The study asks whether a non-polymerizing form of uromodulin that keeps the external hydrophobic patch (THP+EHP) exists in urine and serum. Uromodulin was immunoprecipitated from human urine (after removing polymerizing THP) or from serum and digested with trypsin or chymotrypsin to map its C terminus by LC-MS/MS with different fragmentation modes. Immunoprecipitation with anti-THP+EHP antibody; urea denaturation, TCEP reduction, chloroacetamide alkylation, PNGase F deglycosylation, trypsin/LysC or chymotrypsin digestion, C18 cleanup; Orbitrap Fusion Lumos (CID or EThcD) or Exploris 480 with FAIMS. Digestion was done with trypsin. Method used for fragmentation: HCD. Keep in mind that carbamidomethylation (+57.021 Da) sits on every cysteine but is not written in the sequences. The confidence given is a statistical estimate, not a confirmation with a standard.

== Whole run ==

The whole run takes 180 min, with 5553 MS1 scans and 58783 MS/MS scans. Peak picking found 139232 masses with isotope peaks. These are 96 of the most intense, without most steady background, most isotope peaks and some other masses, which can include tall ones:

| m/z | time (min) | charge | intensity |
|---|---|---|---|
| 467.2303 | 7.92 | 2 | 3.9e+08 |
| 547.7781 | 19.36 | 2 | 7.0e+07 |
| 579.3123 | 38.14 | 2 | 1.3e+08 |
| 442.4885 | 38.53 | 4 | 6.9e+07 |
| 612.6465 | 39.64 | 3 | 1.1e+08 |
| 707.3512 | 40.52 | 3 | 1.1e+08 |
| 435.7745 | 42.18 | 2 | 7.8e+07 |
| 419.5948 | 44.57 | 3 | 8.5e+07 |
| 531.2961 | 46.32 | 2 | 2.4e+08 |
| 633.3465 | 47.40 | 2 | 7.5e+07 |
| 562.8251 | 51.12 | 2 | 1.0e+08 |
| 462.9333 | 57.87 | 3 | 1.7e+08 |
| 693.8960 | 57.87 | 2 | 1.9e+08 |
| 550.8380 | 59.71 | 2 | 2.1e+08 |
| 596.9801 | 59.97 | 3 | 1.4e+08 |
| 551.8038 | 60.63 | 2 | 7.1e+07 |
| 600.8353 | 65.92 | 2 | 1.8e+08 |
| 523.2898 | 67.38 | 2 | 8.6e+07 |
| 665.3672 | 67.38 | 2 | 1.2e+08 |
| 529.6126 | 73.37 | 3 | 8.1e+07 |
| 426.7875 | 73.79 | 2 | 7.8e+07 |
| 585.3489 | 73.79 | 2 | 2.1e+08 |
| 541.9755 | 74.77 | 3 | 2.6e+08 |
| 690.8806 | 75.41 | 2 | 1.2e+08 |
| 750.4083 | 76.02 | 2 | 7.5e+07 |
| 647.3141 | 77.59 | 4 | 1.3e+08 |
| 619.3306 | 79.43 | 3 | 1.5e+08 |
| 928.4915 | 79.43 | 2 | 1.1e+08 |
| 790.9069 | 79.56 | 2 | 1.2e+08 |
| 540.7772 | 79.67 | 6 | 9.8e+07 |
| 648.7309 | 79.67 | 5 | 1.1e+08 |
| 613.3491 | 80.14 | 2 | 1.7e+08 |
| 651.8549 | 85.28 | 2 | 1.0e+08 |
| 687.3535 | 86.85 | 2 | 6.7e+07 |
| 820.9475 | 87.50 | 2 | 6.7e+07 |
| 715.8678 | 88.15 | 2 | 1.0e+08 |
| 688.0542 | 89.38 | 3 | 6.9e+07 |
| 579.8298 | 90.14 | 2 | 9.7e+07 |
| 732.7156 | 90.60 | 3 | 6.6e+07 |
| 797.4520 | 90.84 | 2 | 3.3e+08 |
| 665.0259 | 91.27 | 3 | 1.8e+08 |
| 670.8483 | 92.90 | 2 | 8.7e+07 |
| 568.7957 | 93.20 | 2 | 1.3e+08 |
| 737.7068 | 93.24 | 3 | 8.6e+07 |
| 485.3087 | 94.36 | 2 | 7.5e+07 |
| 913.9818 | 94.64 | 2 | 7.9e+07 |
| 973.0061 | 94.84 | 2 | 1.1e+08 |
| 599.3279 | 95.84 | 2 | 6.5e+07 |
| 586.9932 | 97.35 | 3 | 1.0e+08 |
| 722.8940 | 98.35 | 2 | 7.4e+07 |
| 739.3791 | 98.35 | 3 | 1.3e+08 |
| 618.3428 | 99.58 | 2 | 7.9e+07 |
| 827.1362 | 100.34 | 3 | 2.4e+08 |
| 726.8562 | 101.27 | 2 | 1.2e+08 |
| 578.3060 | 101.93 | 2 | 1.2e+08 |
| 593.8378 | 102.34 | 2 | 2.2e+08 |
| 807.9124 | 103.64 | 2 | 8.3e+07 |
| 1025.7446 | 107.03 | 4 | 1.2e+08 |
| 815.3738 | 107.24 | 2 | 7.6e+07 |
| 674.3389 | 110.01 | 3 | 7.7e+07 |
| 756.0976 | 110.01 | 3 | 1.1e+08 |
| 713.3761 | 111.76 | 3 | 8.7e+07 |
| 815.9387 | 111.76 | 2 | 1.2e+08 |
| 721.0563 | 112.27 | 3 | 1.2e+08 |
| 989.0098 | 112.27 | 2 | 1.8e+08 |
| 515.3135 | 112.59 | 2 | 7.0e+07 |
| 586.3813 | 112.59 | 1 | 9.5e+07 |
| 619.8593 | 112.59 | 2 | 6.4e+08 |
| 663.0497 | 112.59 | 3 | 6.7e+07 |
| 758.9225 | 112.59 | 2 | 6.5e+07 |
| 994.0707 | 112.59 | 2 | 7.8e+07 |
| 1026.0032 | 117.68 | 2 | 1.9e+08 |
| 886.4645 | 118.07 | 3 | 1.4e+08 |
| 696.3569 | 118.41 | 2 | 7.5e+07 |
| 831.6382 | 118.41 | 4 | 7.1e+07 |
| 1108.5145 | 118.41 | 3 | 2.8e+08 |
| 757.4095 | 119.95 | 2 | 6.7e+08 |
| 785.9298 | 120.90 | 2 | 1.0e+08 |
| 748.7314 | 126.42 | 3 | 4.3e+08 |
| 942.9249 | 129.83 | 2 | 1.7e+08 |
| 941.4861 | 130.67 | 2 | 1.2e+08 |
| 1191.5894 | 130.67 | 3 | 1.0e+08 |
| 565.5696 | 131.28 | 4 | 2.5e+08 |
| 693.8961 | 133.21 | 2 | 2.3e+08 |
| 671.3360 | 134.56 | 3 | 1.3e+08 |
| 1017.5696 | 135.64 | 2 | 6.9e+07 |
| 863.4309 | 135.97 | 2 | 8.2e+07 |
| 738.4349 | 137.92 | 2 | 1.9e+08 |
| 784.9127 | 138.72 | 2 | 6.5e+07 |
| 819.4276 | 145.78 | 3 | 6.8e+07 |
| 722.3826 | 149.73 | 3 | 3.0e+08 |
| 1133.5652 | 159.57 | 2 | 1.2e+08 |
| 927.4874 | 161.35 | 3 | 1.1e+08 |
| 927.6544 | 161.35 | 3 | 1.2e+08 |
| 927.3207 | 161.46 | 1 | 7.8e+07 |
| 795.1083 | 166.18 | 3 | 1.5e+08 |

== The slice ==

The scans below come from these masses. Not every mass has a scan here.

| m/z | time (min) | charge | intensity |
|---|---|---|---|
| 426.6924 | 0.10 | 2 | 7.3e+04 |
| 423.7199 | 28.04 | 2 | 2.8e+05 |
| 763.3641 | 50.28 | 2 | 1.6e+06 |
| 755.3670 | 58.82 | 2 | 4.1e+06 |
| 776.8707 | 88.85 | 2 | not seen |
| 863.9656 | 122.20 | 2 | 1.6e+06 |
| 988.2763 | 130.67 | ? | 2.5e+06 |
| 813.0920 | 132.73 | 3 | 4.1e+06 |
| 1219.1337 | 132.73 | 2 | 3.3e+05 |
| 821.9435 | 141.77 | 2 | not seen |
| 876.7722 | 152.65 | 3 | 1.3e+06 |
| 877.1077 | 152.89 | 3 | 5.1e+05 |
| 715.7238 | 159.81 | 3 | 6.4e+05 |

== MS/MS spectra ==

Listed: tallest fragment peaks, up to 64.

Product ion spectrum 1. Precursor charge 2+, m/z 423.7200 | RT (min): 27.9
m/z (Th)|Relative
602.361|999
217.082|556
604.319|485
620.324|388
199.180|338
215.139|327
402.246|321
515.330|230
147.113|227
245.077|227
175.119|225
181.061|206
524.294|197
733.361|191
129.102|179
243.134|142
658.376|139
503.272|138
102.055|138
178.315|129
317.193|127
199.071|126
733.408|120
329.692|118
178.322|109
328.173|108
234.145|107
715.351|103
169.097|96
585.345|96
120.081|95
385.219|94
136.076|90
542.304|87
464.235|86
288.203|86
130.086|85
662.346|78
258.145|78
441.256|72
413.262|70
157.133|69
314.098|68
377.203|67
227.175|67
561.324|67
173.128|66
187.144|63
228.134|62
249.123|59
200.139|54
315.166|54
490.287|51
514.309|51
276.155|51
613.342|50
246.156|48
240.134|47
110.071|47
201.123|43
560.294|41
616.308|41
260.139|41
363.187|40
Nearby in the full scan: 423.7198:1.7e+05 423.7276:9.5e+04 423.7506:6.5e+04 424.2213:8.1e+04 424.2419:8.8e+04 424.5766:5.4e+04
Top candidate: DESINIR [75%]; DESLNIR [25%]
I/L variants: identical fragment masses.
Peak labels (best match): y1 175.119, y2 288.203, y3 402.246, y4 515.330, y5 602.361, b2 245.077, y3-NH3 385.219, b3-H2O 314.098, a2 217.082, int(SIN) 315.166, immonium E 102.055
Apparently also in the isolation window: RGGGLTAPALTEK/3 at m/z 424.24, with y1 147.113, y2 276.155, b4 328.173, y3 377.203, b5 441.256, y4 490.287, b6 542.304, y5 561.324, b7 613.342, y6 658.376

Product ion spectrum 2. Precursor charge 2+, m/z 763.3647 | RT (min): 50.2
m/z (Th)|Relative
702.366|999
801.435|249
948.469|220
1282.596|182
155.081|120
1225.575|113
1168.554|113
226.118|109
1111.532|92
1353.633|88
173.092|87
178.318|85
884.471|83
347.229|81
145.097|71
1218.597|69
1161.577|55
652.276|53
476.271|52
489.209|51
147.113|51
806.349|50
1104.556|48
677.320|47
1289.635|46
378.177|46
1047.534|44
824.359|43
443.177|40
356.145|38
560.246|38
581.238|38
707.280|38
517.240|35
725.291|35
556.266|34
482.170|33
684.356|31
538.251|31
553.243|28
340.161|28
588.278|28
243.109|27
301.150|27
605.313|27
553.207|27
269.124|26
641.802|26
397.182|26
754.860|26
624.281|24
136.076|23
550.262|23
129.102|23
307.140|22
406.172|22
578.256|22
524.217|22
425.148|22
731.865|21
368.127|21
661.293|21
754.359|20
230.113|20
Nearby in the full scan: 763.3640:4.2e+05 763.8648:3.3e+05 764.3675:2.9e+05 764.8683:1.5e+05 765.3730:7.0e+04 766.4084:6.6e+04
Top candidate: ATAGGGYM[Oxidation]VPEESIK [99%]
Peak labels: y1 147.113, y3 347.229, y4 476.271, y5 605.313, y6 702.366, y7 801.435, y8 948.469, y9 1111.532, y9^2 556.266, y10 1168.554, y11 1225.575, y12 1282.596, y12^2 641.802, y13 1353.633, y13^2 677.320, b2 173.092, b4 301.150, b7 578.256, b8 725.291, b9 824.359, y1-H2O 129.102, y6-H2O 684.356, y8-CH4SO 884.471, y9-CH4SO 1047.534, y10-CH4SO 1104.556, y11-CH4SO 1161.577, y12-CH4SO 1218.597, y13-CH4SO 1289.635, b2-H2O 155.081, b3-H2O 226.118, b5-H2O 340.161, b6-H2O 397.182, b7-H2O 560.246, b8-CH4SO 661.293, b8-H2O 707.280, b9-H2O 806.349, a2 145.097, a7 550.262, prec-H2O^2 754.359, int(TAG) 230.113, int(AGGG) 243.109, int(PEE) 356.145, int(GYM[Oxidation]) 368.127, int(GGYM[Oxidation]) 425.148, int(PEES) 443.177, immonium Y 136.076, prec-H2O^2 iso1 754.860

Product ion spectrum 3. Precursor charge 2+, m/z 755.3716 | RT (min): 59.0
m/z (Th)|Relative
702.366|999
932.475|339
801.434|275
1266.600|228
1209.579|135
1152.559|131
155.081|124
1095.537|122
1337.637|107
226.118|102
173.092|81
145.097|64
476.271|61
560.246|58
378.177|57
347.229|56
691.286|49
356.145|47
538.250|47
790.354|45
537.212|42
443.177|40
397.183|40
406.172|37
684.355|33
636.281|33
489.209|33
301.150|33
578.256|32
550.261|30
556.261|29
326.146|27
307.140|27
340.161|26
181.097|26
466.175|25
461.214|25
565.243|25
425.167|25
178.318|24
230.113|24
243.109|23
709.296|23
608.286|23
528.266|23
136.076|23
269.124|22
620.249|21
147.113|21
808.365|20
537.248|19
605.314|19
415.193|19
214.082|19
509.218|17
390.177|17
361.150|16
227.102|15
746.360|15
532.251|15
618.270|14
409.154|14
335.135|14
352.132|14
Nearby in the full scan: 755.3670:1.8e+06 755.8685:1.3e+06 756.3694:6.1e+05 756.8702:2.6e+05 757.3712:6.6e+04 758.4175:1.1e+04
Relative to scan 2, the neutral mass is about 15.99 Da lighter. The peaks in common include scan 2's b4, b7, y1, y3, y4, y5, y6 and y7. Shifted by that mass: that scan's b8 to 709.296, b9 to 808.365, y8 to 932.475, y9 to 1095.537, y10 to 1152.559.
Top candidate: ATAGGGYMVPEESIK [90%]
Peak labels: y1 147.113, y3 347.229, y4 476.271, y5 605.314, y6 702.366, y7 801.434, y8 932.475, y9 1095.537, y10 1152.559, y11 1209.579, y12 1266.600, y13 1337.637, b2 173.092, b4 301.150, b6 415.193, b7 578.256, b8 709.296, b9 808.365, y6-H2O 684.355, b2-H2O 155.081, b3-H2O 226.118, b5-H2O 340.161, b6-H2O 397.183, b7-H2O 560.246, b8-H2O 691.286, b9-H2O 790.354, a2 145.097, a7 550.261, prec-H2O^2 746.360, int(PE) 227.102, int(TAG) 230.113, int(AGGG) 243.109, int(GGGY) 335.135, int(GYM) 352.132, int(PEE) 356.145, int(GGYM) 409.154, int(PEES) 443.177, int(PEESI) 556.261, immonium Y 136.076

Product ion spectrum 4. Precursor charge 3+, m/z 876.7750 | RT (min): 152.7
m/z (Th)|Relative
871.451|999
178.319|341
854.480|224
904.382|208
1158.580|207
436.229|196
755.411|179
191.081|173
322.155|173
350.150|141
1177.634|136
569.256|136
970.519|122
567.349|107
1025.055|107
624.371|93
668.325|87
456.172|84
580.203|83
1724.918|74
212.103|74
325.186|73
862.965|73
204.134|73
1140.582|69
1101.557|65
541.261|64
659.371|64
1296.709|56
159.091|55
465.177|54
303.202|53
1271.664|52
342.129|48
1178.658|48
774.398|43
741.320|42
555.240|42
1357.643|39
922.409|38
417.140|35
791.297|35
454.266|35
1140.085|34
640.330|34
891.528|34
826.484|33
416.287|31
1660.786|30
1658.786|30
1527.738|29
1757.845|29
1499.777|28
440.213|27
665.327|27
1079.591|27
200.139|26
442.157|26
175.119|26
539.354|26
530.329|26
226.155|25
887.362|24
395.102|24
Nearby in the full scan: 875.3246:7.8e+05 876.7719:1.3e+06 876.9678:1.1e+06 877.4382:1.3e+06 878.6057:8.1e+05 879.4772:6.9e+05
Top candidate: YWDDPNIPKDLLGMVPDENIVGK [99%]
Peak labels: y2 204.134, y3 303.202, y4 416.287, y5 530.329, y6 659.371, y7 774.398, y8 871.451, y8^2 436.229, y9 970.519, y10 1101.557, y11 1158.580, y12 1271.664, y14 1499.777, y16 1724.918, y16^2 862.965, y19^2 1025.055, y21^2 1140.085, b2 350.150, b3 465.177, b4 580.203, b6 791.297, b7 904.382, b11 1357.643, b13 1527.738, b14 1658.786, b15 1757.845, b7-NH3 887.362, a2 322.155, int(PN) 212.103, int(PK) 226.155, int(PNI) 325.186, int(PDE) 342.129, int(WDD) 417.140, int(DPNI) 440.213, int(DDPN) 442.157, int(IPKD) 454.266, int(PDEN) 456.172, int(PKDLL) 567.349, int(PDENI) 569.256, int(PKDLLG) 624.371, int(PDENIV) 668.325, immonium W 159.091, y21^2 iso1 1140.582

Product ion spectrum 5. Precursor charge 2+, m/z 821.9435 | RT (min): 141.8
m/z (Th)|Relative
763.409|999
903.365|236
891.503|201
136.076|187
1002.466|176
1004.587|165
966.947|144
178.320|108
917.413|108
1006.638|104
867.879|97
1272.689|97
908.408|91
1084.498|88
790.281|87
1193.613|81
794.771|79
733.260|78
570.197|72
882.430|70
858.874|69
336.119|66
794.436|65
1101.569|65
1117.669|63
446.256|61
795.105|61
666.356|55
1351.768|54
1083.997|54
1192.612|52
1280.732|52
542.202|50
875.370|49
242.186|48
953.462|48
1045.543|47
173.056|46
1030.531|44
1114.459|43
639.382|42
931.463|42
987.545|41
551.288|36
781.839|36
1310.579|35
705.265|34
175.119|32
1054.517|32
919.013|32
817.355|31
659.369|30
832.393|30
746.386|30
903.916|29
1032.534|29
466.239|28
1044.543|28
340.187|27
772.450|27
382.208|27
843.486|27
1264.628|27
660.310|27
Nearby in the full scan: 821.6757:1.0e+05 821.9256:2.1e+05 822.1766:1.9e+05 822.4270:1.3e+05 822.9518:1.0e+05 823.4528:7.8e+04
Top candidate: LGAEPDATWLTLISR [35%]; GKAAGRGGSQLEQLNR via the M+1 peak [20%]
The evidence is split between these peptides.
Peak labels (best match): y1 175.119, y11 1272.689, b10 1054.517

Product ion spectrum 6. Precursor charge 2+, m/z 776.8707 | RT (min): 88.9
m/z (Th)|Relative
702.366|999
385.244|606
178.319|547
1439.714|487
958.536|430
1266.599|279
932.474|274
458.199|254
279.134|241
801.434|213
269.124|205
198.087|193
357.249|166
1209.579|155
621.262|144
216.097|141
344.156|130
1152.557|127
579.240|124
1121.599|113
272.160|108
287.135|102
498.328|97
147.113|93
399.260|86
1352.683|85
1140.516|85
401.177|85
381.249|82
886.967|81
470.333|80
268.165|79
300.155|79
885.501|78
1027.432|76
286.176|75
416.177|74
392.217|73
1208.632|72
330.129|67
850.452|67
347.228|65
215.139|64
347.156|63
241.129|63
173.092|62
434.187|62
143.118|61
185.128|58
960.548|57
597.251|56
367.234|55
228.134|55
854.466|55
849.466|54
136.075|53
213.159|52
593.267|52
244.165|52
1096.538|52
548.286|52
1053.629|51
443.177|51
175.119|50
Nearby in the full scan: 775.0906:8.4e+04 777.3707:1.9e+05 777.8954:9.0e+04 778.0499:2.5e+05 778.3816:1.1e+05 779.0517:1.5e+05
Compared with scan 3, the neutral mass is about 43.00 Da heavier. Recurring here: scan 3's y1, y3, y6, y7, y8, y10, y11 and y12. Moved by the same mass: scan 3's b2 to 216.097, b4 to 344.156, b6 to 458.199, b7 to 621.262.
Top candidate: [Carbamyl]-ATAGGGYMVPEESIK [90%]
Peak labels: y1 147.113, y3 347.228, y6 702.366, y7 801.434, y8 932.474, y10 1152.557, y11 1209.579, y12 1266.599, b2 216.097, b3 287.135, b4 344.156, b5 401.177, b6 458.199, b7 621.262, y7-H2O^2 392.217, b2-H2O 198.087, b3-H2O 269.124, a7 593.267, int(TA) 173.092, int(PEES) 443.177, immonium Y 136.075

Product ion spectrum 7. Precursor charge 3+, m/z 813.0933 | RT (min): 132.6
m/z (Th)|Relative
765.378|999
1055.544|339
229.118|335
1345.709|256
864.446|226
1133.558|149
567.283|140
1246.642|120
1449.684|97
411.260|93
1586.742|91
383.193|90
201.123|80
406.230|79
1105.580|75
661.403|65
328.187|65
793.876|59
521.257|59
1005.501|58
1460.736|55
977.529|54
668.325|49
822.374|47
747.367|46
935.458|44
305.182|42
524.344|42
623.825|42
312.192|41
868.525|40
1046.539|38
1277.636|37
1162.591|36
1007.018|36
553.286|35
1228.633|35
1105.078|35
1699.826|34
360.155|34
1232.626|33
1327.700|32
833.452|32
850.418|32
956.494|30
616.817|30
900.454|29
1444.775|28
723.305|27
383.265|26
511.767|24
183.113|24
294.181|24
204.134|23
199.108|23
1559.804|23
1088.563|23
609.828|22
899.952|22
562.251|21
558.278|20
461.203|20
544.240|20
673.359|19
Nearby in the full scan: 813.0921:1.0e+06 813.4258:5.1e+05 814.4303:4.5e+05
Top candidate: IDVPTLVIHGDGDQIVPFDTTGK [99%]
Peak labels: y2 204.134, y3 305.182, y4 406.230, y5 521.257, y6 668.325, y7 765.378, y7^2 383.193, y8 864.446, y9 977.529, y10 1105.580, y12 1277.636, y14 1449.684, y15 1586.742, y15^2 793.876, y16 1699.826, y16^2 850.418, y17^2 899.952, y18^2 956.494, y19^2 1007.018, y20^2 1055.544, y21^2 1105.078, y22^2 1162.591, b2 229.118, b3 328.187, b14 1460.736, y7-H2O 747.367, y10-NH3 1088.563, y20-H2O^2 1046.539, a2 201.123, int(PT) 199.108, int(PTL-H2O) 294.181, int(PTL) 312.192, int(PFD) 360.155, int(VPTL) 411.260, int(PFDT) 461.203, int(PTLVI) 524.344, int(PFDTT) 562.251, int(PTLVIH) 661.403, y17^2 iso1 900.454

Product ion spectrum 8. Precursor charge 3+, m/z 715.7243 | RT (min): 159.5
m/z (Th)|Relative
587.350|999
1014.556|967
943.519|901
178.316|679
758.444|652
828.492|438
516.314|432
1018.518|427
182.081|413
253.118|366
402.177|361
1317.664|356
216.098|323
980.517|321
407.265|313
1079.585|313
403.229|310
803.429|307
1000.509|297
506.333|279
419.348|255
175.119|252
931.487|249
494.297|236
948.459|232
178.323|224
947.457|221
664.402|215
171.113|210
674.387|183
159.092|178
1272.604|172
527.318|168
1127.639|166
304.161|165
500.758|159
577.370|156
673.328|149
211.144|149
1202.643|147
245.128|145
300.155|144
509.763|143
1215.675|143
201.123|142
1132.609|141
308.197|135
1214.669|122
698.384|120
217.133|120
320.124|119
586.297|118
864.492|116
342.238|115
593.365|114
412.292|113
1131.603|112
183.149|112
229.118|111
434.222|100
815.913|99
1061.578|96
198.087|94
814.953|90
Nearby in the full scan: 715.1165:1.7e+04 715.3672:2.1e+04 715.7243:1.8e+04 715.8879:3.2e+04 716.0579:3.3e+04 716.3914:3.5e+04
Top candidate: KVALDFEQSLADLQALVER [99%]
Peak labels: y1 175.119, y2 304.161, y3 403.229, y4 516.314, y5 587.350, y7 828.492, y8 943.519, y9 1014.556, y10 1127.639, y11 1214.669, b4 412.292, b5 527.318, b6 674.387, b7 803.429, b8 931.487, b9 1018.518, b9^2 509.763, b10 1131.603, b11 1202.643, b12 1317.664, y6-NH3 698.384, b2-NH3 211.144, b9-H2O 1000.509, b9-H2O^2 500.758, int(VA) 171.113, int(QS-H2O) 198.087, int(SL) 201.123, int(QS) 216.098, int(LD) 229.118, int(ALD) 300.155, b10 iso1 1132.609, y11 iso1 1215.675

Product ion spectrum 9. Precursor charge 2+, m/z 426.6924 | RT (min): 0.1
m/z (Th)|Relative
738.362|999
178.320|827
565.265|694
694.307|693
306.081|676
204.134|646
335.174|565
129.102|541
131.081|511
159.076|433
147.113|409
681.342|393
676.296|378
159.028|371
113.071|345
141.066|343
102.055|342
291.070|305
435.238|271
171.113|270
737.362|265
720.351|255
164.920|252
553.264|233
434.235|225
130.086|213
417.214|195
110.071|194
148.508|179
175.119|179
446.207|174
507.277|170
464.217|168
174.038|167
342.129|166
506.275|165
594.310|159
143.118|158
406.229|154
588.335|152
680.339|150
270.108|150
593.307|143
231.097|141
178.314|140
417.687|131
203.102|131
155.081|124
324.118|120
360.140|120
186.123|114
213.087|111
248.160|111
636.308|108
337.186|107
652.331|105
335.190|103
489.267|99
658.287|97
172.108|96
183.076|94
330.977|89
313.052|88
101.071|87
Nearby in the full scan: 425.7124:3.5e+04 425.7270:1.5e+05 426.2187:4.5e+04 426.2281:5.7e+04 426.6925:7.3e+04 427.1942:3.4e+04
Top candidate: GTETEMGK [99%]
Peak labels: y1 147.113, y2 204.134, y3 335.174, y4 464.217, y5 565.265, y6 694.307, b2 159.076, y1-H2O 129.102, y1-NH3 130.086, y2-H2O 186.123, y4-H2O 446.207, y6-H2O 676.296, b2-H2O 141.066, b3-H2O 270.108, a2 131.081, prec-H2O^2 417.687, int(ETE-H2O) 342.129, int(ETE) 360.140, immonium E 102.055

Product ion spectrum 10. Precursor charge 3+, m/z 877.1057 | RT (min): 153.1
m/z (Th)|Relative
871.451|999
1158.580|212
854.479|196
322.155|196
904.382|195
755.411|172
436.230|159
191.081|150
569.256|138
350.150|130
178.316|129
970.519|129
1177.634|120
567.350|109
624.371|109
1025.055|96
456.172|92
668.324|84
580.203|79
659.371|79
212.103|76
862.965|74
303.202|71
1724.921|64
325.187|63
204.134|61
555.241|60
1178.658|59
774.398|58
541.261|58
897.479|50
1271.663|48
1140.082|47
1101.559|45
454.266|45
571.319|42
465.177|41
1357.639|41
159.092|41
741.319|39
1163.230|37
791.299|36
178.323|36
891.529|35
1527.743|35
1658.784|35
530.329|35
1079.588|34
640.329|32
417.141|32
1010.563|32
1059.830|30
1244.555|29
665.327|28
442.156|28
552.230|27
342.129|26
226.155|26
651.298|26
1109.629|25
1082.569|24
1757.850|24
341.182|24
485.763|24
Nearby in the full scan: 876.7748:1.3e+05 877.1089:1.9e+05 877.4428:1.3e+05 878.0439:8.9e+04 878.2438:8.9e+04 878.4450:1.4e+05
Top candidate: YWDDPNIPKDLLGMVPDENIVGK via the M+1 peak [99%]
Peak labels: y2 204.134, y3 303.202, y5 530.329, y6 659.371, y7 774.398, y8 871.451, y8^2 436.230, y9 970.519, y9^2 485.763, y10 1101.559, y11 1158.580, y12 1271.663, y16 1724.921, y16^2 862.965, y19^2 1025.055, y20^2 1082.569, y21^2 1140.082, b2 350.150, b3 465.177, b4 580.203, b6 791.299, b7 904.382, b10 1244.555, b11 1357.639, b13 1527.743, b14 1658.784, b15 1757.850, a2 322.155, int(PN) 212.103, int(PK) 226.155, int(PNI) 325.187, int(PKD) 341.182, int(PDE) 342.129, int(WDD) 417.141, int(DDPN) 442.156, int(IPKD) 454.266, int(PDEN) 456.172, int(PKDLL) 567.350, int(PDENI) 569.256, int(PKDLLG) 624.371, int(PDENIV) 668.324, immonium W 159.092

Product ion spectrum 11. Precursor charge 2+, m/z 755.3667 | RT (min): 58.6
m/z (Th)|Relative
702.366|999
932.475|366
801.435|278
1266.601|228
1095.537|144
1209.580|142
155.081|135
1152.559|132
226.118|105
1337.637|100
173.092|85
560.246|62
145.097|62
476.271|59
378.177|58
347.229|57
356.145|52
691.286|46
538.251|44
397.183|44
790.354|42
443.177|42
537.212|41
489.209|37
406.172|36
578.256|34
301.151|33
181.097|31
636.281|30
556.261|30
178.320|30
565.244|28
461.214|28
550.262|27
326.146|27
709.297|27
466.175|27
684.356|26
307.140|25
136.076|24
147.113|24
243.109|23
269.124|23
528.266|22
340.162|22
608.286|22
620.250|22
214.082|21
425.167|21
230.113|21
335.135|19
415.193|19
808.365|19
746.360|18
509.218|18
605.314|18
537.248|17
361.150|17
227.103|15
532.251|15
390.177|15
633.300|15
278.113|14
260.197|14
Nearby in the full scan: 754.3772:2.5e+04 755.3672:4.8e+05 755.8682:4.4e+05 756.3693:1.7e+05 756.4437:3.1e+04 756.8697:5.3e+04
Same precursor as scan 3 and at about the same time. Recurring here: scan 3's y6, y7, y8, y9, y10, y11, y12 and y13.
Top candidate: ATAGGGYMVPEESIK [99%]
Peak labels: y1 147.113, y2 260.197, y3 347.229, y4 476.271, y5 605.314, y6 702.366, y7 801.435, y8 932.475, y9 1095.537, y10 1152.559, y11 1209.580, y12 1266.601, y13 1337.637, b2 173.092, b4 301.151, b6 415.193, b7 578.256, b8 709.297, b9 808.365, y6-H2O 684.356, b2-H2O 155.081, b3-H2O 226.118, b5-H2O 340.162, b6-H2O 397.183, b7-H2O 560.246, b8-H2O 691.286, b9-H2O 790.354, a2 145.097, a7 550.262, prec-H2O^2 746.360, int(PE) 227.103, int(TAG) 230.113, int(AGGG) 243.109, int(GGY) 278.113, int(GGGY) 335.135, int(PEE) 356.145, int(PEES) 443.177, int(PEESI) 556.261, immonium Y 136.076

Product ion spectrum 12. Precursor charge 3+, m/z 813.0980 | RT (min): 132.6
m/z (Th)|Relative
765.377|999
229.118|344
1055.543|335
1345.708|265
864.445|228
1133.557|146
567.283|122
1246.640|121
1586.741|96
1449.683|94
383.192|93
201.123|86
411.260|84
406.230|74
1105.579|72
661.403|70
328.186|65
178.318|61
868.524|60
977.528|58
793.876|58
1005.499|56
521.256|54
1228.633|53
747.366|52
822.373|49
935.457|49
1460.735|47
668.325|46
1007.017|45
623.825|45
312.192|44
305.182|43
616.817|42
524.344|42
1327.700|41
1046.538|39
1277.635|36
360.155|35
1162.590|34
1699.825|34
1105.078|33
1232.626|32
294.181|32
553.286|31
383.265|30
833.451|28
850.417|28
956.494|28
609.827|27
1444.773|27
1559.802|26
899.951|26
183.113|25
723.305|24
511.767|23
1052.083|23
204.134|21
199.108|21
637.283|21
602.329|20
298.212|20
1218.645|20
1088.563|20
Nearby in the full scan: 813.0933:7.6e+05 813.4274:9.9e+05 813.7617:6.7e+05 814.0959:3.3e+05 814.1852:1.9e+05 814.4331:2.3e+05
Same precursor as scan 7 and at about the same time. The peaks in common include that scan's y16, y16^2, y17^2, y18^2, y19^2, y20^2, y21^2 and y22^2.
Top candidate: IDVPTLVIHGDGDQIVPFDTTGK [90%]
Peak labels: y2 204.134, y3 305.182, y4 406.230, y5 521.256, y6 668.325, y7 765.377, y7^2 383.192, y8 864.445, y9 977.528, y10 1105.579, y12 1277.635, y14 1449.683, y15 1586.741, y15^2 793.876, y16 1699.825, y16^2 850.417, y17^2 899.951, y18^2 956.494, y19^2 1007.017, y20^2 1055.543, y21^2 1105.078, y22^2 1162.590, b2 229.118, b3 328.186, b14 1460.735, y7-H2O 747.366, y10-NH3 1088.563, y20-H2O^2 1046.538, a2 201.123, int(PT) 199.108, int(PTL-H2O) 294.181, int(PTL) 312.192, int(PFD) 360.155, int(VPTL) 411.260, int(PTLVI) 524.344, int(PTLVIH) 661.403

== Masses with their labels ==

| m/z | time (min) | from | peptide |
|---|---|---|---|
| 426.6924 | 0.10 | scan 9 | GTETEMGK |
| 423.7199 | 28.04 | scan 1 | DESINIR (I or L uncertain) |
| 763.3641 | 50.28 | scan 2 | ATAGGGYM[Oxidation]VPEESIK |
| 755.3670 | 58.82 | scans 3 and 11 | ATAGGGYMVPEESIK |
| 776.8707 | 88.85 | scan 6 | [Carbamyl]-ATAGGGYMVPEESIK |
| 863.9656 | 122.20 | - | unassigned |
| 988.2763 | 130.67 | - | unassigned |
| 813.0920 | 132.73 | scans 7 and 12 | IDVPTLVIHGDGDQIVPFDTTGK |
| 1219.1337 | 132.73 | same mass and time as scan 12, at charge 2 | IDVPTLVIHGDGDQIVPFDTTGK |
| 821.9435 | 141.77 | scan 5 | LGAEPDATWLTLISR (only a guess) |
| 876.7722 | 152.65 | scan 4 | YWDDPNIPKDLLGMVPDENIVGK |
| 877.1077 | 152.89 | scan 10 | YWDDPNIPKDLLGMVPDENIVGK via the M+1 peak |
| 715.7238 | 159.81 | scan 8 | KVALDFEQSLADLQALVER |